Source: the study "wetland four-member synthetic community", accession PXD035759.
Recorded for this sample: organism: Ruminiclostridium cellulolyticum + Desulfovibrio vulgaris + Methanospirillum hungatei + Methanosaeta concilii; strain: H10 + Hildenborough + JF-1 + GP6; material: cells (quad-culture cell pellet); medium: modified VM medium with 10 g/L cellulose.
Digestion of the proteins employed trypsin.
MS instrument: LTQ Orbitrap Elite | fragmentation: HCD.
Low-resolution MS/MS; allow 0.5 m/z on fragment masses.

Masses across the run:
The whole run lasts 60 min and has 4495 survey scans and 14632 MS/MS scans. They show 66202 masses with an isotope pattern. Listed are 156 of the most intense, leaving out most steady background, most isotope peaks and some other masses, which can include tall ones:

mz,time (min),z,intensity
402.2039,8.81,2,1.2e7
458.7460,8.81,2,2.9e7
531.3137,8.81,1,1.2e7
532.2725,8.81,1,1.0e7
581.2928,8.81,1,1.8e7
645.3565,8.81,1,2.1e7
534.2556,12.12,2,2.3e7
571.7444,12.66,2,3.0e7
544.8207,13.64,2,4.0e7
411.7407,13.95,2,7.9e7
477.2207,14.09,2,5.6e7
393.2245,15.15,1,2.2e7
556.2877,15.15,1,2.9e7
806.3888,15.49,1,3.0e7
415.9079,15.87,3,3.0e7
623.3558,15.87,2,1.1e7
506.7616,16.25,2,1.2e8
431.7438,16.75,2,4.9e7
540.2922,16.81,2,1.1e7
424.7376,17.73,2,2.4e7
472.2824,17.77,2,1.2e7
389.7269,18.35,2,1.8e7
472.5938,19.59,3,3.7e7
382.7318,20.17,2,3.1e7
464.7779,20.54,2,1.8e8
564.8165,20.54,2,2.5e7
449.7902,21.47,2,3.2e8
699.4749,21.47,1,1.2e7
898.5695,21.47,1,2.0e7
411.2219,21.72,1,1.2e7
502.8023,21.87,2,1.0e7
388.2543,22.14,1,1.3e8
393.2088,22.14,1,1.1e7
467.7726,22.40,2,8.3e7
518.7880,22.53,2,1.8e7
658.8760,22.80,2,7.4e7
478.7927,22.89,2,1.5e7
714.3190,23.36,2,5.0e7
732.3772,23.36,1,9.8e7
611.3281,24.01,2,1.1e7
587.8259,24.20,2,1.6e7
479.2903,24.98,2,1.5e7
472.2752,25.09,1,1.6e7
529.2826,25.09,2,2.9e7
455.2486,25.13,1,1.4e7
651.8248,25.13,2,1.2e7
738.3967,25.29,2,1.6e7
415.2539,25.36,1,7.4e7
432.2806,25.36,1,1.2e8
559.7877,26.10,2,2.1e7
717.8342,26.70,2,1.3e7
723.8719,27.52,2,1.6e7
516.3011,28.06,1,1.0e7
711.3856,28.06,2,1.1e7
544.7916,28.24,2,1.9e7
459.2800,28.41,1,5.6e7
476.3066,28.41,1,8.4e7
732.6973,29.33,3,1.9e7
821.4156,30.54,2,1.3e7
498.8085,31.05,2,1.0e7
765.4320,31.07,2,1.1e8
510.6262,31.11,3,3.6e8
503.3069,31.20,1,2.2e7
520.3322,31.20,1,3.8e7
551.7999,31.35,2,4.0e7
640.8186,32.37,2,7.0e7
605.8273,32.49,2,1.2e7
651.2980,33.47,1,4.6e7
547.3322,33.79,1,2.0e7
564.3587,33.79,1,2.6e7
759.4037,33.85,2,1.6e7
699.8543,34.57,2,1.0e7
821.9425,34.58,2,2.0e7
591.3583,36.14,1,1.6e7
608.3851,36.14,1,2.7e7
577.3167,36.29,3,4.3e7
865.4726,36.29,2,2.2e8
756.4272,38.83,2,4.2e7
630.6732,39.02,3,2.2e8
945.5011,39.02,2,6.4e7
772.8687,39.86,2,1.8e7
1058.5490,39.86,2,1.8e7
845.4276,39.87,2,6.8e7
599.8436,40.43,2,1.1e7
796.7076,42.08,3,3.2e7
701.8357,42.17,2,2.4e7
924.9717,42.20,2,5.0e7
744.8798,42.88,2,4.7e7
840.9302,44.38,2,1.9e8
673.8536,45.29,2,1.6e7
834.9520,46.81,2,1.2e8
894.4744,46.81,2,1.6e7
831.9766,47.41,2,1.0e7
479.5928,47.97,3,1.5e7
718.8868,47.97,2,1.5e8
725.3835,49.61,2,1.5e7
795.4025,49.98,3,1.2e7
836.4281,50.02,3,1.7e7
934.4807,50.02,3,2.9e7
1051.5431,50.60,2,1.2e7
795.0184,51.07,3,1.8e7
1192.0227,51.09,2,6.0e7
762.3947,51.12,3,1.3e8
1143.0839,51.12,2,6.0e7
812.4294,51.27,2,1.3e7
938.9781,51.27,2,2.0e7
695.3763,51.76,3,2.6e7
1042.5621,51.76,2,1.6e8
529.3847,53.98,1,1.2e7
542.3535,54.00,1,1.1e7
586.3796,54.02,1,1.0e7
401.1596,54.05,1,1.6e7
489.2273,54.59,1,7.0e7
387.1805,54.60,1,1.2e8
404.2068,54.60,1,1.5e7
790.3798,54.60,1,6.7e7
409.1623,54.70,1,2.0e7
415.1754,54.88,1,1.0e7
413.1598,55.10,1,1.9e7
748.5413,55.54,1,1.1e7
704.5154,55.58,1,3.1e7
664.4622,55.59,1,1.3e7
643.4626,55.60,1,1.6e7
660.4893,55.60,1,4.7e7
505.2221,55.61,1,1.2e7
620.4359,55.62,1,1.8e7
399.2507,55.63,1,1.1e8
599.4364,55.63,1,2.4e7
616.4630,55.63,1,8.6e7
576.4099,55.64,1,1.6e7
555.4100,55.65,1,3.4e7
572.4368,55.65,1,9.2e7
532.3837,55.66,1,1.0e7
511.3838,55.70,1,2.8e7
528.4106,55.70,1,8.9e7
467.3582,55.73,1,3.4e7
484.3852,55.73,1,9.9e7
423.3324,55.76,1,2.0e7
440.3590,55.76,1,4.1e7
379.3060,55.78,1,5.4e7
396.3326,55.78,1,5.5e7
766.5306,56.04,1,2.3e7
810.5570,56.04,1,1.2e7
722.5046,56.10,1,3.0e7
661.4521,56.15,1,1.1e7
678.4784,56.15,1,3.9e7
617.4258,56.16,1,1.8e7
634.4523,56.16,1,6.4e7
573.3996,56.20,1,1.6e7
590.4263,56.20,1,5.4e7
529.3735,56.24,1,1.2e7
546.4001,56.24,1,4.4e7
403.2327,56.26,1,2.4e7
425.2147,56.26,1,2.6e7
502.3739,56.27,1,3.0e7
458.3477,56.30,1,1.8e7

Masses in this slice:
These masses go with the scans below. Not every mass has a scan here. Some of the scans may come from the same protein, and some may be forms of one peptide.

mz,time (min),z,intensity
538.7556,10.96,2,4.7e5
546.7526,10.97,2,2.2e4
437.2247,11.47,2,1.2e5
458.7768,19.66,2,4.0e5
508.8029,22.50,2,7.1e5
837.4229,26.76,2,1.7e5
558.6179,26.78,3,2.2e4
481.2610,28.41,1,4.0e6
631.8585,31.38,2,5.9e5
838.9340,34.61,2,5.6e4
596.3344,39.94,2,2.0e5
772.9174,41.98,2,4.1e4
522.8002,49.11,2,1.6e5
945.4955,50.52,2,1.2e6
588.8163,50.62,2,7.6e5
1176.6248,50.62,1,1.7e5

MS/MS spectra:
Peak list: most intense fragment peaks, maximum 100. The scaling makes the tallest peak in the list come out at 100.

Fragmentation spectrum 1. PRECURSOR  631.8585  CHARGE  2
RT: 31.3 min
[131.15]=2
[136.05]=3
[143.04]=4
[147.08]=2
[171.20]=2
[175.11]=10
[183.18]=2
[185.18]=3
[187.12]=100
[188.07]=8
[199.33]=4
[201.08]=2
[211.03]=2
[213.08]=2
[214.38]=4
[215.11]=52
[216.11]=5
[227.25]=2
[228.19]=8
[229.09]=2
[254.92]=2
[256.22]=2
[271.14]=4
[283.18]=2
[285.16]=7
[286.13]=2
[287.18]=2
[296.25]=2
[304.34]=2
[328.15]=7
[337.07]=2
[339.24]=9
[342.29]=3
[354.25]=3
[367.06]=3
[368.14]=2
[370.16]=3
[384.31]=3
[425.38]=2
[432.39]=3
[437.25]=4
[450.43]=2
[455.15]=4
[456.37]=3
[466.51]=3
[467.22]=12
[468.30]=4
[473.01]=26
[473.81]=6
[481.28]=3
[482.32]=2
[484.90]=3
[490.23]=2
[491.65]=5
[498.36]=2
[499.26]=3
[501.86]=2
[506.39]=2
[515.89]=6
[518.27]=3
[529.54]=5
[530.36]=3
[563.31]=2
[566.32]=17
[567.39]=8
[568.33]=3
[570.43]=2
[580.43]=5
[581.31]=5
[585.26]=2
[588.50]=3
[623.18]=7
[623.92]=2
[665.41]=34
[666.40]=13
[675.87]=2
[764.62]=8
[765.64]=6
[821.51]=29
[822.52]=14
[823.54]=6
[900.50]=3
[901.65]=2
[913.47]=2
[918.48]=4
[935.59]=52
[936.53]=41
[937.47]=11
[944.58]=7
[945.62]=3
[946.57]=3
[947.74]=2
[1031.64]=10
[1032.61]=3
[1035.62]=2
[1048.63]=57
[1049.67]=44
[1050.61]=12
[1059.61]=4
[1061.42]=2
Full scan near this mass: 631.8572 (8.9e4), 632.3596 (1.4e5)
Labelled peaks:
136.05 → imm Y
175.11 → y1
187.12 → a2
215.11 → b2
287.18 → y2-NH3
304.34 → y2
328.15 → b3
425.38 → b4-NH3
467.22 → y3
481.28 → b5-H2O
499.26 → b5
566.32 → y4
567.39 → y4 iso1
580.43 → b6-H2O
665.41 → y5
666.40 → y5 iso1
764.62 → y6
821.51 → y7
822.52 → y7 iso1
918.48 → y8-NH3
935.59 → y8
1031.64 → y9-NH3
1032.61 → y9-NH3 iso1
1048.63 → y9
1049.67 → y9 iso1
Peptide call: TIINGVVVYER 0.99

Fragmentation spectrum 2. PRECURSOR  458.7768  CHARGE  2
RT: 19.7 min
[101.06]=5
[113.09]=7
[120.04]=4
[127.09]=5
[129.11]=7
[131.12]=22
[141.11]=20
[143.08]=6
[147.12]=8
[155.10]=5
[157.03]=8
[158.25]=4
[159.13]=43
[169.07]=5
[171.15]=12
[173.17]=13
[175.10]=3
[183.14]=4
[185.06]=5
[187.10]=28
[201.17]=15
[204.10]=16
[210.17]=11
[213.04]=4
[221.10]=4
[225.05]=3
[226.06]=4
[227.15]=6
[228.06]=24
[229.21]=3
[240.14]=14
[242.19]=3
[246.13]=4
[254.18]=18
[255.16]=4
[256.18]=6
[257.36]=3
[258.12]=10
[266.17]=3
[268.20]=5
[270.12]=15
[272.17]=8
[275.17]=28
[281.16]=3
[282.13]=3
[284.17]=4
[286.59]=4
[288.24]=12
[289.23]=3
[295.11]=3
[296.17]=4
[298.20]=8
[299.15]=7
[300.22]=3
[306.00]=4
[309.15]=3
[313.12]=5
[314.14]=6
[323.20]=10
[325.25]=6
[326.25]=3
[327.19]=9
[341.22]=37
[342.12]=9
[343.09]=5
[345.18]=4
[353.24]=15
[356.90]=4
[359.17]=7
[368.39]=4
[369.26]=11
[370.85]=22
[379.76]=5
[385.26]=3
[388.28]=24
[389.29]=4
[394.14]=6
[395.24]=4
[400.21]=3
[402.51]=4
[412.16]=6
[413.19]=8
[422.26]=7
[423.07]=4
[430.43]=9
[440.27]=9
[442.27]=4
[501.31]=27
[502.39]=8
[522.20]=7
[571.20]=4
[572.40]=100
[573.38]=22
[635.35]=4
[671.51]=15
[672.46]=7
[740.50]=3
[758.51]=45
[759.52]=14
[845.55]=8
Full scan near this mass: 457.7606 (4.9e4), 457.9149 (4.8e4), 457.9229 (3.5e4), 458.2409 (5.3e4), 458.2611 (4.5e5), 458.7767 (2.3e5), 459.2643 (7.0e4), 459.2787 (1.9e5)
Labelled peaks:
129.11 → y1-H2O
131.12 → a2
141.11 → b2-H2O
147.12 → y1
159.13 → b2
187.10 → y2-NH3
204.10 → y2
228.06 → b3-H2O
246.13 → b3
258.12 → y3-NH3
275.17 → y3
327.19 → b4-H2O
345.18 → b4
388.28 → y4
389.29 → y4 iso1
501.31 → y5
502.39 → y5 iso1
572.40 → y6
573.38 → y6 iso1
671.51 → y7
672.46 → y7 iso1
740.50 → y8-H2O
758.51 → y8
759.52 → y8 iso1
845.55 → y9
Peptide call: ASSVAILAGK 0.99

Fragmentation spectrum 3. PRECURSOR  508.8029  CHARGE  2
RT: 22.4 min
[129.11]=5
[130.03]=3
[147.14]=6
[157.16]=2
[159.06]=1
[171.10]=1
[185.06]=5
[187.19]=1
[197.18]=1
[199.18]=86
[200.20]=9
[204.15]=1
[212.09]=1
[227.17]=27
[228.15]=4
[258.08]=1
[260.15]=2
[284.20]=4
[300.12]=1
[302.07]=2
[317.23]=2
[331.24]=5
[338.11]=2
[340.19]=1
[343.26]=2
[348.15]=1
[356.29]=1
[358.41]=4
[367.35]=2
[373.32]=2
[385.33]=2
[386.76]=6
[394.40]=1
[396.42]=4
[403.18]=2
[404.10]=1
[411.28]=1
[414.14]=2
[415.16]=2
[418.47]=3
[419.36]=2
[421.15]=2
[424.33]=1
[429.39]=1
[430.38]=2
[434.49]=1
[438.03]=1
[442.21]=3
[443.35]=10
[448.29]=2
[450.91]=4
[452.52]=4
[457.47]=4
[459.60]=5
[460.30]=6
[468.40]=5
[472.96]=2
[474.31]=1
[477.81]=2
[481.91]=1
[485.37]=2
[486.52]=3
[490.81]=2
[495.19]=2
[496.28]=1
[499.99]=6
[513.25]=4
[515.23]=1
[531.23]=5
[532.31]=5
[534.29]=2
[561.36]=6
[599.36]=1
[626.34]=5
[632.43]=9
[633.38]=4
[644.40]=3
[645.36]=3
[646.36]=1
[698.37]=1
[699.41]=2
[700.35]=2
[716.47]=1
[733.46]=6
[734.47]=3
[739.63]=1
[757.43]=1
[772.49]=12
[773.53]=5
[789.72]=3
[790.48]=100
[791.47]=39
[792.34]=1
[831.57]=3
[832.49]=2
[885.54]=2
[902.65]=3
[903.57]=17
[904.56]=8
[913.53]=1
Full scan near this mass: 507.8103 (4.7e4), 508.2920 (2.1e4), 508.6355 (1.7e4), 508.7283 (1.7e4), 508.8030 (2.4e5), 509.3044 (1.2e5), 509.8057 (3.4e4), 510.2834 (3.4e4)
Labelled peaks:
129.11 → y1-H2O
147.14 → y1
199.18 → a2
227.17 → b2
284.20 → b3
331.24 → y3
385.33 → b4
443.35 → y4-NH3 or y9-H2O²⁺
460.30 → y4
561.36 → y5
632.43 → y6
633.38 → y6 iso1
733.46 → y7
734.47 → y7 iso1
772.49 → y8-H2O
790.48 → y8
791.47 → y8 iso1
885.54 → y9-H2O
903.57 → y9
904.56 → y9 iso1
Peptide call: LLGTATEAIK 0.99

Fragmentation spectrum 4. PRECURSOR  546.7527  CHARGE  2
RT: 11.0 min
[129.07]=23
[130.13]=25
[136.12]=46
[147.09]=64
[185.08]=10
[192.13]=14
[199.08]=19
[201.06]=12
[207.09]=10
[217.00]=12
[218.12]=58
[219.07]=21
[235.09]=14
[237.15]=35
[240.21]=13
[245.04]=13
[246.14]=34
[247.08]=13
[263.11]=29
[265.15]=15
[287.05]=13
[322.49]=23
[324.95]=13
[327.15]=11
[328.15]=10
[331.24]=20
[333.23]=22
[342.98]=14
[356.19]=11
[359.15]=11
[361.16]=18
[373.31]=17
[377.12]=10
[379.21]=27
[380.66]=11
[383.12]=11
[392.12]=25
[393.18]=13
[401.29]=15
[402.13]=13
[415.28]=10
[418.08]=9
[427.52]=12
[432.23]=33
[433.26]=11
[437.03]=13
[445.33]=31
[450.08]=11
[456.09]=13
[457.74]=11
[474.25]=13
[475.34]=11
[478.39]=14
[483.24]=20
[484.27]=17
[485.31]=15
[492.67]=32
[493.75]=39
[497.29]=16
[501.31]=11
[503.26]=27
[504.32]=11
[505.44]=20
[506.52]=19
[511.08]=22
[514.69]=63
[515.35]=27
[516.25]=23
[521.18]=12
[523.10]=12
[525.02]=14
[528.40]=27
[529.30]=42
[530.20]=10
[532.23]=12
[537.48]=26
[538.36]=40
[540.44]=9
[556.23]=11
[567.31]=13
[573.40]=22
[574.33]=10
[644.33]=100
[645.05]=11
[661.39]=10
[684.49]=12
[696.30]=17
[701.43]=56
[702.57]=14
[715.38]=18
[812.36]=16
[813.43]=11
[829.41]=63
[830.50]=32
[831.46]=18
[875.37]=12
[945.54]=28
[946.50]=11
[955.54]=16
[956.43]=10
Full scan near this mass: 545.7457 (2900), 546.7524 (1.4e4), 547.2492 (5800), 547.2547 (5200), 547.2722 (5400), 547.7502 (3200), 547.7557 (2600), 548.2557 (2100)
Labelled peaks:
130.13 → y1-NH3
147.09 → y1
218.12 → y2
235.09 → a2
245.04 → b2-H2O
263.11 → b2
331.24 → y3
392.12 → b3
445.33 → y4
573.40 → y5
574.33 → y5 iso1
701.43 → y6
702.57 → y6 iso1
830.50 → y7
831.46 → y7 iso1
875.37 → b7
945.54 → y8
Peptide call: M[Oxidation]DEQQNIAK 0.99

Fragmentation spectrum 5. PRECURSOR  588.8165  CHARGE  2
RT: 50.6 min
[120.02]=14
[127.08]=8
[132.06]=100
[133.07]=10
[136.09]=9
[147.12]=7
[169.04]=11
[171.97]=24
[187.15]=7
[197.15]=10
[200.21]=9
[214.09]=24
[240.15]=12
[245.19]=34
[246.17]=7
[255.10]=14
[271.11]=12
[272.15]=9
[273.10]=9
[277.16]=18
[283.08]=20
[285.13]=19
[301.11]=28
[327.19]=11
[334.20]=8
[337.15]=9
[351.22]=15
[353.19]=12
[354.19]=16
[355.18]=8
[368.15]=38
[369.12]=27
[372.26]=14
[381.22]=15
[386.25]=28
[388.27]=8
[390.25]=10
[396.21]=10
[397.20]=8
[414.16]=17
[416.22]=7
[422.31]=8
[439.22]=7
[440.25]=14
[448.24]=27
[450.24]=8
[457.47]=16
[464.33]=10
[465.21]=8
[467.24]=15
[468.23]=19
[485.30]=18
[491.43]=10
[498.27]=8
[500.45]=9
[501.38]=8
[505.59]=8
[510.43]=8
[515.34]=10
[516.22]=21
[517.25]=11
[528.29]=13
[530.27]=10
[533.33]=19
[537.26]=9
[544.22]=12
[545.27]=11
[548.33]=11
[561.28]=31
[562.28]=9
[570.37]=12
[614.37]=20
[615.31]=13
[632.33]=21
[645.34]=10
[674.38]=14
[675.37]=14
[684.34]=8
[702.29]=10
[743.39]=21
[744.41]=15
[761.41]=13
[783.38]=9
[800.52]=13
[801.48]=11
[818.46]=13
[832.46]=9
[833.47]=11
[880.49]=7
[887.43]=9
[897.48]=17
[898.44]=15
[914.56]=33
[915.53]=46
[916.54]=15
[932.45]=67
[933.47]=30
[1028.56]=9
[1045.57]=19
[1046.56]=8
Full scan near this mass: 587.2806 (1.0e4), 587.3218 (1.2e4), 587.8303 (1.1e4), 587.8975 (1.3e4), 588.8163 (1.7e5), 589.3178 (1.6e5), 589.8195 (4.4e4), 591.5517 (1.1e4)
Labelled peaks:
120.02 → imm F
132.06 → y1
197.15 → b2-NH3
214.09 → b2
245.19 → y2
271.11 → b3
354.19 → b4-H2O
372.26 → b4
416.22 → y4
467.24 → b5-H2O
468.23 → b5-NH3
485.30 → b5
528.29 → y5-NH3
545.27 → y5
614.37 → b6-H2O
632.33 → b6
674.38 → y6-H2O
675.37 → y6-NH3
743.39 → b7-H2O
761.41 → b7
818.46 → b8
932.45 → b9
933.47 → b9 iso1
1045.57 → b10
1046.56 → b10 iso1
Peptide call: VNGTLFEGNII 0.99

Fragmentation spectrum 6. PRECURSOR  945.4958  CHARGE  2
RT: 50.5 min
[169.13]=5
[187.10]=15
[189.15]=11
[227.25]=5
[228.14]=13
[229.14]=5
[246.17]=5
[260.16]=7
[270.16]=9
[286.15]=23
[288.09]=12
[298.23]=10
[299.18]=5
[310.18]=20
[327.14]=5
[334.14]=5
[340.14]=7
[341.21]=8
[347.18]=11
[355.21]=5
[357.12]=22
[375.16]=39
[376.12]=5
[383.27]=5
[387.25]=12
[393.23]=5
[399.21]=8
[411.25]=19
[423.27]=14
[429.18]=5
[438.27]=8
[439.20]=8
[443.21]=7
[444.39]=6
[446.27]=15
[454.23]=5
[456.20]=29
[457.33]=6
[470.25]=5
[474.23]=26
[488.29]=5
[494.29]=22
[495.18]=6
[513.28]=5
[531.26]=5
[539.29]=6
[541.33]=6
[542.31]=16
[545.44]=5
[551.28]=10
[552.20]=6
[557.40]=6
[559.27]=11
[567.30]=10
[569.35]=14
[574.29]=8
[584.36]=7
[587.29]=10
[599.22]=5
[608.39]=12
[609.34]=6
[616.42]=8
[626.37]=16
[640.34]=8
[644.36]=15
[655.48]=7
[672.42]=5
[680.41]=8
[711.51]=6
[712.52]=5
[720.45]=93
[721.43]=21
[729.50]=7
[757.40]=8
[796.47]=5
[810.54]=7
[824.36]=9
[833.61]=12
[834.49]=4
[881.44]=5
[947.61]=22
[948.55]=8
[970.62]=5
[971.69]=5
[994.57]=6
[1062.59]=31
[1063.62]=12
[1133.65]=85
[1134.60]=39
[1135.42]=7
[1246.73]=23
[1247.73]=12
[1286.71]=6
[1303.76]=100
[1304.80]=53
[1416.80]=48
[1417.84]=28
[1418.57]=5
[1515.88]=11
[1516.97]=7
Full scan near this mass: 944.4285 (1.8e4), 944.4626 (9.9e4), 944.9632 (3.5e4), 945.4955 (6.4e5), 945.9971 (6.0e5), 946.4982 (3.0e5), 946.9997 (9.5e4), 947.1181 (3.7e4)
Labelled peaks:
189.15 → b2
228.14 → b3-H2O
246.17 → b3
310.18 → y2
347.18 → a4
357.12 → b4-H2O
375.16 → b4
376.12 → b4 iso1
423.27 → y3
446.27 → a5
456.20 → b5-H2O
457.33 → b5-H2O iso1
474.23 → b5
494.29 → y4
495.18 → y4 iso1
559.27 → a6
567.30 → y10²⁺
569.35 → b6-H2O
587.29 → b6
616.42 → a7
626.37 → b7-H2O
644.36 → b7
720.45 → y6
721.43 → y6 iso1
729.50 → a8
757.40 → b8
810.54 → b9-H2O
833.61 → y7
834.49 → y7 iso1
947.61 → y8
948.55 → y8 iso1
1062.59 → y9
1063.62 → y9 iso1
1133.65 → y10
1134.60 → y10 iso1
1246.73 → y11
1247.73 → y11 iso1
1286.71 → y12-NH3
1303.76 → y12
1304.80 → y12 iso1
1416.80 → y13
1417.84 → y13 iso1
1515.88 → y14
1516.97 → y14 iso1
Peptide call: STGEVLGIADNLPEALYK 0.99

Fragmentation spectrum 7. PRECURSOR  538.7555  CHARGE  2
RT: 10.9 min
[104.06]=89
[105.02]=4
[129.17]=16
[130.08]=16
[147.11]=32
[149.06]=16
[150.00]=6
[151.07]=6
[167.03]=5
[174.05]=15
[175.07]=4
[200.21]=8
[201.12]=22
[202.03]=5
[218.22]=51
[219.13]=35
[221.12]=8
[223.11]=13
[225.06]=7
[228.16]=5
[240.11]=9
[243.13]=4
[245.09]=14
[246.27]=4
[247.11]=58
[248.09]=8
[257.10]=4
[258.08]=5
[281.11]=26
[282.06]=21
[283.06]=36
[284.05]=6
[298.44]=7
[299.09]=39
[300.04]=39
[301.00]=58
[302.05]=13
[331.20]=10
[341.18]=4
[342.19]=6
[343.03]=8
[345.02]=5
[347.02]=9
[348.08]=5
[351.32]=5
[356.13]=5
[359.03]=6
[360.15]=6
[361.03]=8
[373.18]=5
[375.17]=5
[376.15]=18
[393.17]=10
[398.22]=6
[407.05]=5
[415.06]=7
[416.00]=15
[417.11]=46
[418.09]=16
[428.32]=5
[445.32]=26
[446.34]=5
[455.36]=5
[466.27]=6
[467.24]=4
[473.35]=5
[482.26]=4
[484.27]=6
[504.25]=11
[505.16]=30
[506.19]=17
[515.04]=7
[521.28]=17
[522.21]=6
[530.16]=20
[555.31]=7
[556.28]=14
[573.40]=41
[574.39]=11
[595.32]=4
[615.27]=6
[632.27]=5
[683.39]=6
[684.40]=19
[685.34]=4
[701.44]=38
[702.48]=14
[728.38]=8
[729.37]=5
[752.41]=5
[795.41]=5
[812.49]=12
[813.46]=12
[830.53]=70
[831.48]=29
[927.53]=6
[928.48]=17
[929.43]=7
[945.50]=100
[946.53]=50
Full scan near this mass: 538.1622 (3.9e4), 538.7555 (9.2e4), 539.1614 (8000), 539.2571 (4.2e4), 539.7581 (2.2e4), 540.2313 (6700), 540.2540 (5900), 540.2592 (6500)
Compared with scan 4, this peptide measures about 15.99 Da lighter. Shared peaks include that scan's y1, y2, y3, y4, y5, y6, y7 and y8. Moved by the same mass: scan 4's b2 to 247.11, b3 to 376.15.
Labelled peaks:
129.17 → y1-H2O
147.11 → y1
200.21 → y2-H2O
201.12 → y2-NH3
218.22 → y2
223.11 → y4²⁺
247.11 → b2
331.20 → y3
376.15 → b3
416.00 → y7²⁺
428.32 → y4-NH3
445.32 → y4
446.34 → y4 iso1
504.25 → b4
573.40 → y5
574.39 → y5 iso1
615.27 → b5-NH3
632.27 → b5
683.39 → y6-H2O
684.40 → y6-NH3
685.34 → y6-NH3 iso1
701.44 → y6
702.48 → y6 iso1
728.38 → b6-H2O
812.49 → y7-H2O
813.46 → y7-NH3
830.53 → y7
831.48 → y7 iso1
927.53 → y8-H2O
928.48 → y8-NH3
929.43 → y8-NH3 iso1
945.50 → y8
946.53 → y8 iso1
Peptide call: MDEQQNIAK 0.99

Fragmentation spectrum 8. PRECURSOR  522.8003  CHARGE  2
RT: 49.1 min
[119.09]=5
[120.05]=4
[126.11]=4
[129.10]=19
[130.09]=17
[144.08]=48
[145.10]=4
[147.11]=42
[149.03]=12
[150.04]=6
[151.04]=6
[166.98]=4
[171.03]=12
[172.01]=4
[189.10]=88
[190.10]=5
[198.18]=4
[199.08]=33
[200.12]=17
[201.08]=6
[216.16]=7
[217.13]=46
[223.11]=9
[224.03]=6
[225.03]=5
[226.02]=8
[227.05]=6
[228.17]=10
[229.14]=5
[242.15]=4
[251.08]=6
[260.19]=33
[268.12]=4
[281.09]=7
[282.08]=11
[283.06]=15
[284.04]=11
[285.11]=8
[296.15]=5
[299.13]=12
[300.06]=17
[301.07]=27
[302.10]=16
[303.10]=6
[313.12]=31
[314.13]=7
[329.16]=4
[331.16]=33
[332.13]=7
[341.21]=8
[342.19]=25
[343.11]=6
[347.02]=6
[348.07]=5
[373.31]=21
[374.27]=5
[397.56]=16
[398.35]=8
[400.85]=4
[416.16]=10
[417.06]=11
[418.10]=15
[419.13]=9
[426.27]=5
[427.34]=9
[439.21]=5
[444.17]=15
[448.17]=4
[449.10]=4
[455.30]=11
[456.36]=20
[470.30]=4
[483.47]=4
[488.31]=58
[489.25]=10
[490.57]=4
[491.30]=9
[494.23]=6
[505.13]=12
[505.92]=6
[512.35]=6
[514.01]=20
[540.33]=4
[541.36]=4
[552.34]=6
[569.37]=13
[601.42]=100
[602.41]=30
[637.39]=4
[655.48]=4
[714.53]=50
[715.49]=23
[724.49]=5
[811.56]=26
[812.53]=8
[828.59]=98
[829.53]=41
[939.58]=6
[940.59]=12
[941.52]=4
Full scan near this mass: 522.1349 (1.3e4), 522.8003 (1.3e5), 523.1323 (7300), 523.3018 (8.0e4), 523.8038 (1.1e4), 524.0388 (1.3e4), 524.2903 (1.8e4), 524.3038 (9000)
Labelled peaks:
129.10 → y1-H2O
147.11 → y1
189.10 → a2
199.08 → b2-H2O
217.13 → b2
260.19 → y2
313.12 → b3-H2O
331.16 → b3
373.31 → y3
374.27 → y3 iso1
426.27 → b4-H2O
444.17 → b4
470.30 → y4-H2O
488.31 → y4
489.25 → y4 iso1
514.01 → precursor-H2O²⁺
540.33 → b5-NH3
601.42 → y5
602.41 → y5 iso1
714.53 → y6
715.49 → y6 iso1
811.56 → y7-NH3
812.53 → y7-NH3 iso1
828.59 → y7
829.53 → y7 iso1
Peptide call: DTNLLDIIK 0.99

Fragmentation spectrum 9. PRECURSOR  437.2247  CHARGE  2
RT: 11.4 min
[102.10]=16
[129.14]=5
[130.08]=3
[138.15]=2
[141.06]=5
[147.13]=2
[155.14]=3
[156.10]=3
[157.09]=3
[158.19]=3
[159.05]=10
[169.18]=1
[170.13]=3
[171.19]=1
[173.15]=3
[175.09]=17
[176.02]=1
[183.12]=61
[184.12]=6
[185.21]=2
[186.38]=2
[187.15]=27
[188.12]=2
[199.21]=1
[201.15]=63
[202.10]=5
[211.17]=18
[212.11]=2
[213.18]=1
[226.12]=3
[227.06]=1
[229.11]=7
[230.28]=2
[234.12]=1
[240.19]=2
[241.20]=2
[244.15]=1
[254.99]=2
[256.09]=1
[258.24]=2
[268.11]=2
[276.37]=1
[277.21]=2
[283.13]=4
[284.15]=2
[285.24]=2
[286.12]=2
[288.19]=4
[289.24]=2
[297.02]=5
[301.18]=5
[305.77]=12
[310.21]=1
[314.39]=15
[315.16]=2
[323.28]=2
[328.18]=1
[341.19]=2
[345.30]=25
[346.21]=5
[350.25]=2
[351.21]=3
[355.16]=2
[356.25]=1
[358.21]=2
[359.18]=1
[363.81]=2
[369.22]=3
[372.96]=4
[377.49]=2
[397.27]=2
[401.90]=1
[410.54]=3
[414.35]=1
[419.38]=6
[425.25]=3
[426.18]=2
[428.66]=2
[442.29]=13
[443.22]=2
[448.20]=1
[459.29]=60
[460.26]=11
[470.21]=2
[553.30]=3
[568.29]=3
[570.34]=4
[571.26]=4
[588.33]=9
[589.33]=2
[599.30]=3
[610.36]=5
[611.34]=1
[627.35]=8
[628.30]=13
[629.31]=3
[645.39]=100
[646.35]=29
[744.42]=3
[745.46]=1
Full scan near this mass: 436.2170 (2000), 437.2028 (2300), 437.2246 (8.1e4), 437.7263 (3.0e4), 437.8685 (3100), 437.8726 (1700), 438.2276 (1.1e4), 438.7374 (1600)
Labelled peaks:
102.10 → a1
175.09 → y1
201.15 → a2
211.17 → b2-H2O
229.11 → b2
268.11 → b3-H2O
288.19 → y2
314.39 → y6-H2O²⁺
345.30 → y3
397.27 → b4-H2O
442.29 → y4-NH3
443.22 → y4-NH3 iso1
459.29 → y4
460.26 → y4 iso1
568.29 → b6-H2O
570.34 → y5-H2O
588.33 → y5
589.33 → y5 iso1
627.35 → y6-H2O
628.30 → y6-NH3
629.31 → y6-NH3 iso1
645.39 → y6
646.35 → y6 iso1
744.42 → y7
745.46 → y7 iso1
Peptide call: EVGENGLR 0.99

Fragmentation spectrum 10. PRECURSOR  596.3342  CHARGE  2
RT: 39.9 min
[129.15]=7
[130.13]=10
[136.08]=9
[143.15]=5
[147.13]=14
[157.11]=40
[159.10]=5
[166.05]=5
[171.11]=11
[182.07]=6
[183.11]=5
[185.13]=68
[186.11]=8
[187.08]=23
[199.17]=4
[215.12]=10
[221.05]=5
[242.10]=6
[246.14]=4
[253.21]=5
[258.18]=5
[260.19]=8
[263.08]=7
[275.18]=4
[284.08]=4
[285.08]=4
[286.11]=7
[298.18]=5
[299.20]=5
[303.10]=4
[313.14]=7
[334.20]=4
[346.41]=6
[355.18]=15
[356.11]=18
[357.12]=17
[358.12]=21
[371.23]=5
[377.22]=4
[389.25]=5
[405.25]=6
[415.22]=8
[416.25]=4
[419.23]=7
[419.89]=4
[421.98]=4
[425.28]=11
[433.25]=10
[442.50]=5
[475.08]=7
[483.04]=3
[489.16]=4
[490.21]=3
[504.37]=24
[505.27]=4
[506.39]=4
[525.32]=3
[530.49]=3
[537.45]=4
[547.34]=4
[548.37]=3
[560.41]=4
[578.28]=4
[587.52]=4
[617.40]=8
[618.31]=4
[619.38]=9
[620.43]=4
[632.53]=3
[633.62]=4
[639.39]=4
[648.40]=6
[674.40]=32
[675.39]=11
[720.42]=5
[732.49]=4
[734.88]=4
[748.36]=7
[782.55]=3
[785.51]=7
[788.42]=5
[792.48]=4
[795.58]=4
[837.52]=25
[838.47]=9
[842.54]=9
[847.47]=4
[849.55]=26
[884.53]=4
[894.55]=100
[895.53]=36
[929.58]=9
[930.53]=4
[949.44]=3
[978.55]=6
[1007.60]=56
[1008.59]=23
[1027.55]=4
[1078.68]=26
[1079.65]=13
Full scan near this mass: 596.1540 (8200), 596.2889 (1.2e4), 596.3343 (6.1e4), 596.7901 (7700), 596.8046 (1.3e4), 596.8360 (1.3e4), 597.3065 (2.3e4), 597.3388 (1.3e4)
Labelled peaks:
129.15 → y1-H2O
130.13 → y1-NH3
136.08 → imm Y
147.13 → y1
157.11 → a2
185.13 → b2
260.19 → y2
298.18 → b3
355.18 → b4
389.25 → y3
504.37 → y4 or y9²⁺
547.34 → a6
617.40 → y5
618.31 → y5 iso1
674.40 → y6
675.39 → y6 iso1
785.51 → b8-H2O
837.52 → y7
838.47 → y7 iso1
894.55 → y8
895.53 → y8 iso1
1007.60 → y9
1008.59 → y9 iso1
1027.55 → b10-H2O
1078.68 → y10
1079.65 → y10 iso1
Peptide call: IAIGYGLDEIK 0.99

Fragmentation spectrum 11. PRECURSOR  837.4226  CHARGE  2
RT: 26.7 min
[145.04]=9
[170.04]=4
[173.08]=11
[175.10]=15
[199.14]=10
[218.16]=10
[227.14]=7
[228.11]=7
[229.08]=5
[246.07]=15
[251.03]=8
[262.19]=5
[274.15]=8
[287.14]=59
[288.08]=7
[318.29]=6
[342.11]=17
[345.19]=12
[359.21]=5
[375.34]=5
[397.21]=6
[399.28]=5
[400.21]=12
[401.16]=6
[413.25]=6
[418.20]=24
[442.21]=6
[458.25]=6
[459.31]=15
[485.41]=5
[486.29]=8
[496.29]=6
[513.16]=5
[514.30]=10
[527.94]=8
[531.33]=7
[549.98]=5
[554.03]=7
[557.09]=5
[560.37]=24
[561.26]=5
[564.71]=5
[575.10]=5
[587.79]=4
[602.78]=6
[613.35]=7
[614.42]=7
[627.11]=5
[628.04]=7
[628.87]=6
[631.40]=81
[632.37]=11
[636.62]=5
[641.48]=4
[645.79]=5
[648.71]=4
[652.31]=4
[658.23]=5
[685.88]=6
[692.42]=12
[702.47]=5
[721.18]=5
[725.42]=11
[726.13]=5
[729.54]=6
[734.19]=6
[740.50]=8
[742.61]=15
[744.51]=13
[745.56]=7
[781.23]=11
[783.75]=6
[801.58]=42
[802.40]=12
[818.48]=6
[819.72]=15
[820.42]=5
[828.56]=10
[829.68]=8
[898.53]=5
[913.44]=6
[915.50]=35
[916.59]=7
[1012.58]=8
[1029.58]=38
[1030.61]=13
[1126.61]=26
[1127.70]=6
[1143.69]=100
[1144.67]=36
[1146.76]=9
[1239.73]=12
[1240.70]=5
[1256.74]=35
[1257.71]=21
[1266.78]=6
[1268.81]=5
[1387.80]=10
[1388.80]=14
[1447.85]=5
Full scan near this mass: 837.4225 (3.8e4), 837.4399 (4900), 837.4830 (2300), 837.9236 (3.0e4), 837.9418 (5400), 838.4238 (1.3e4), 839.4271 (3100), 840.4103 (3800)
Labelled peaks:
145.04 → a2
173.08 → b2
175.10 → y1
274.15 → y2
287.14 → b3
345.19 → y3
400.21 → b4-H2O
418.20 → b4
442.21 → y4-NH3
459.31 → y4
514.30 → b5-NH3
531.33 → b5
560.37 → y5
561.26 → y5 iso1
613.35 → y6-H2O
631.40 → y6
632.37 → y6 iso1
742.61 → y14-H2O²⁺
744.51 → y7
745.56 → y7 iso1
801.58 → y8
802.40 → y8 iso1
828.56 → precursor-H2O²⁺
898.53 → y9-NH3
913.44 → b9-NH3
915.50 → y9
916.59 → y9 iso1
1012.58 → y10-NH3
1029.58 → y10
1030.61 → y10 iso1
1126.61 → y11-NH3
1127.70 → y11-NH3 iso1
1143.69 → y11
1144.67 → y11 iso1
1239.73 → y12-NH3
1240.70 → y12-NH3 iso1
1256.74 → y12
1257.71 → y12 iso1
1387.80 → y13
Peptide call: TANMLNNNGIATNAVR 0.99

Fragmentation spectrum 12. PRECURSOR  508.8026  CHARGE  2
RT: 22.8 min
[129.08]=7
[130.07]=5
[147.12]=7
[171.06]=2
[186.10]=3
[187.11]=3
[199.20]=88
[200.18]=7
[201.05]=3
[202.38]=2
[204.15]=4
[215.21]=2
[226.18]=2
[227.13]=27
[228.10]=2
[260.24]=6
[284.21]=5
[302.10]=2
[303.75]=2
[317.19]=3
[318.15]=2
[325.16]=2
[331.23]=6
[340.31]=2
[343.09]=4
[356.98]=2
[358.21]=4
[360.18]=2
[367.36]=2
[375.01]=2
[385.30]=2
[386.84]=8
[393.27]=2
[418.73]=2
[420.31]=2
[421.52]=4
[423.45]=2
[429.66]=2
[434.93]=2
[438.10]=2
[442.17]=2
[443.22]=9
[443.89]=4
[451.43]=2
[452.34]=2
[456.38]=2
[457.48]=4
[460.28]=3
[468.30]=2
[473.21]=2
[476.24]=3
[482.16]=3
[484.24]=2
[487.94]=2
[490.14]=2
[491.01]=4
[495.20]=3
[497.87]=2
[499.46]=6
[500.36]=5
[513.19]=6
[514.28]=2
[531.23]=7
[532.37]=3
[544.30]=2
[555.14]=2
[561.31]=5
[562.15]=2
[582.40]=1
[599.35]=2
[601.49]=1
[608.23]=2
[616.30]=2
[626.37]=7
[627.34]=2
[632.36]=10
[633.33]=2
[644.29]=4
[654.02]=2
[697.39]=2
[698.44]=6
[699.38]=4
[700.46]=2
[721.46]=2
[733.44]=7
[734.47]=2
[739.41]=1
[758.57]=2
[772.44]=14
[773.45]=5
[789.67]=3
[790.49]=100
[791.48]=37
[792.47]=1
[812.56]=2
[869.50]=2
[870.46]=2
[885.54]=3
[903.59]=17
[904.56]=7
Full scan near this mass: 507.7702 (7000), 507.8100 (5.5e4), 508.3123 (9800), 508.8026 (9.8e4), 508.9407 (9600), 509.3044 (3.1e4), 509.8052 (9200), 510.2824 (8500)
Same precursor as scan 3 and at about the same time. Recurring here: scan 3's y1, y3, y4, y5, y6, y7, y8 and y9.
Labelled peaks:
129.08 → y1-H2O
147.12 → y1
199.20 → a2
227.13 → b2
260.24 → y2
284.21 → b3
331.23 → y3
385.30 → b4
443.22 → y4-NH3
456.38 → b5
460.28 → y4
561.31 → y5
562.15 → y5 iso1
632.36 → y6
633.33 → y6 iso1
733.44 → y7
734.47 → y7 iso1
772.44 → y8-H2O
790.49 → y8
791.48 → y8 iso1
885.54 → y9-H2O
903.59 → y9
904.56 → y9 iso1
Peptide call: LLGTATEAIK 0.99

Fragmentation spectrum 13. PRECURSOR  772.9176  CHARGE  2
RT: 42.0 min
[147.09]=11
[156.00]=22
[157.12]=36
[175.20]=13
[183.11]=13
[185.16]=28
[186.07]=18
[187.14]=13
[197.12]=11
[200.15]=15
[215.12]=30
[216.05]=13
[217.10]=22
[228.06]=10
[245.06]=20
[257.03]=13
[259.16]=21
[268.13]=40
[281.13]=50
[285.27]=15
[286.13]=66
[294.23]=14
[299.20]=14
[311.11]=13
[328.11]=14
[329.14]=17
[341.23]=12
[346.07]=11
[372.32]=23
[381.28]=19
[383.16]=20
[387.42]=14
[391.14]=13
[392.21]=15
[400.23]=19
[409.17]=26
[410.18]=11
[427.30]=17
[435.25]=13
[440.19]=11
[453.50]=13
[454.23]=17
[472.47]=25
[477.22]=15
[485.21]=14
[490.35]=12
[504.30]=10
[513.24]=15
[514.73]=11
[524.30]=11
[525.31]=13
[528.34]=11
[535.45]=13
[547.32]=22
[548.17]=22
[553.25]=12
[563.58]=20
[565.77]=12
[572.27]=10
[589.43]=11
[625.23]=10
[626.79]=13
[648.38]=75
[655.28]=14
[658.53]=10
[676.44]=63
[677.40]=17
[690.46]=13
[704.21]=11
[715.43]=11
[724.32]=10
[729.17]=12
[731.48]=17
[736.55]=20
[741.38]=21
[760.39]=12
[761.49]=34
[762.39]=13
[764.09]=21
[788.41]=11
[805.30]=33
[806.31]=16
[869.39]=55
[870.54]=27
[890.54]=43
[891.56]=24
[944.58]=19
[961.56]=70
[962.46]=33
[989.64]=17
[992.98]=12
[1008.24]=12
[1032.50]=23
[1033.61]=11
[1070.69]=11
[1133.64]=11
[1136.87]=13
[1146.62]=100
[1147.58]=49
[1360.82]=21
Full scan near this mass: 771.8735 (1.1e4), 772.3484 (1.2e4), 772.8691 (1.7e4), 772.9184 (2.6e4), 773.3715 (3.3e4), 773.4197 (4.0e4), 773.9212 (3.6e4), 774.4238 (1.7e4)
Labelled peaks:
157.12 → a2 or y1-H2O
175.20 → y1
185.16 → b2
268.13 → b3-H2O
286.13 → b3
381.28 → b4-H2O or y7²⁺
490.35 → y4
513.24 → b5
547.32 → y5
648.38 → y6
761.49 → y7
762.39 → y7 iso1
764.09 → precursor-H2O²⁺
890.54 → y8
891.56 → y8 iso1
961.56 → y9
962.46 → y9 iso1
1032.50 → y10
1033.61 → y10 iso1
1146.62 → y11
1147.58 → y11 iso1
1360.82 → y13
Peptide call: AITINAAEITGISDR 0.99

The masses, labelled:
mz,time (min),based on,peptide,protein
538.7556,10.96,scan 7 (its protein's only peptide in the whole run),MDEQQNIAK,valS (rests on one peptide)
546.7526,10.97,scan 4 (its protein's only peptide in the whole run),M[Oxidation]DEQQNIAK,valS (rests on one peptide)
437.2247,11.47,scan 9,EVGENGLR,carB
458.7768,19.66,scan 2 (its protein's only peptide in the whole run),ASSVAILAGK,Peptidase M22 glycoprotease (B8I821) (rests on one peptide)
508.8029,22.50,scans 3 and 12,LLGTATEAIK,carB
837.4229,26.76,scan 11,TANMLNNNGIATNAVR,carB
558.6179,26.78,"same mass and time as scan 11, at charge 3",TANMLNNNGIATNAVR,carB
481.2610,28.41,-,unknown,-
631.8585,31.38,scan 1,TIINGVVVYER,Amidohydrolase (B8I819)
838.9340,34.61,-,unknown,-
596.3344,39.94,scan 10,IAIGYGLDEIK,carB
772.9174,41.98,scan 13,AITINAAEITGISDR,Amidohydrolase (B8I819)
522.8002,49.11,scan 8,DTNLLDIIK,Threonylcarbamoyladenosine tRNA methylthiotransferase MtaB (B8I4S9)
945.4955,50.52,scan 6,STGEVLGIADNLPEALYK,carB
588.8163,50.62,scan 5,VNGTLFEGNII,Threonylcarbamoyladenosine tRNA methylthiotransferase MtaB (B8I4S9)
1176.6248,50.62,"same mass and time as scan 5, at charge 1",VNGTLFEGNII,Threonylcarbamoyladenosine tRNA methylthiotransferase MtaB (B8I4S9)

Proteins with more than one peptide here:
- Scans 1 and 13: 2 peptides of Amidohydrolase (Ccel_0798, B8I819). These scans cover residues 339-353 and 382-392 of its 396 residues.
- Scans 3, 6, 9, 10, 11 and 12: 5 peptides of Carbamoyl phosphate synthase large chain (carB, B8I773). These scans cover residues 115-124, 190-197, 325-335, 909-926 and 974-989 of its 1071 residues.
- Scans 5 and 8: 2 peptides of Threonylcarbamoyladenosine tRNA methylthiotransferase MtaB (Ccel_2241, B8I4S9). These scans cover residues 229-237 and 444-454 of its 454 residues.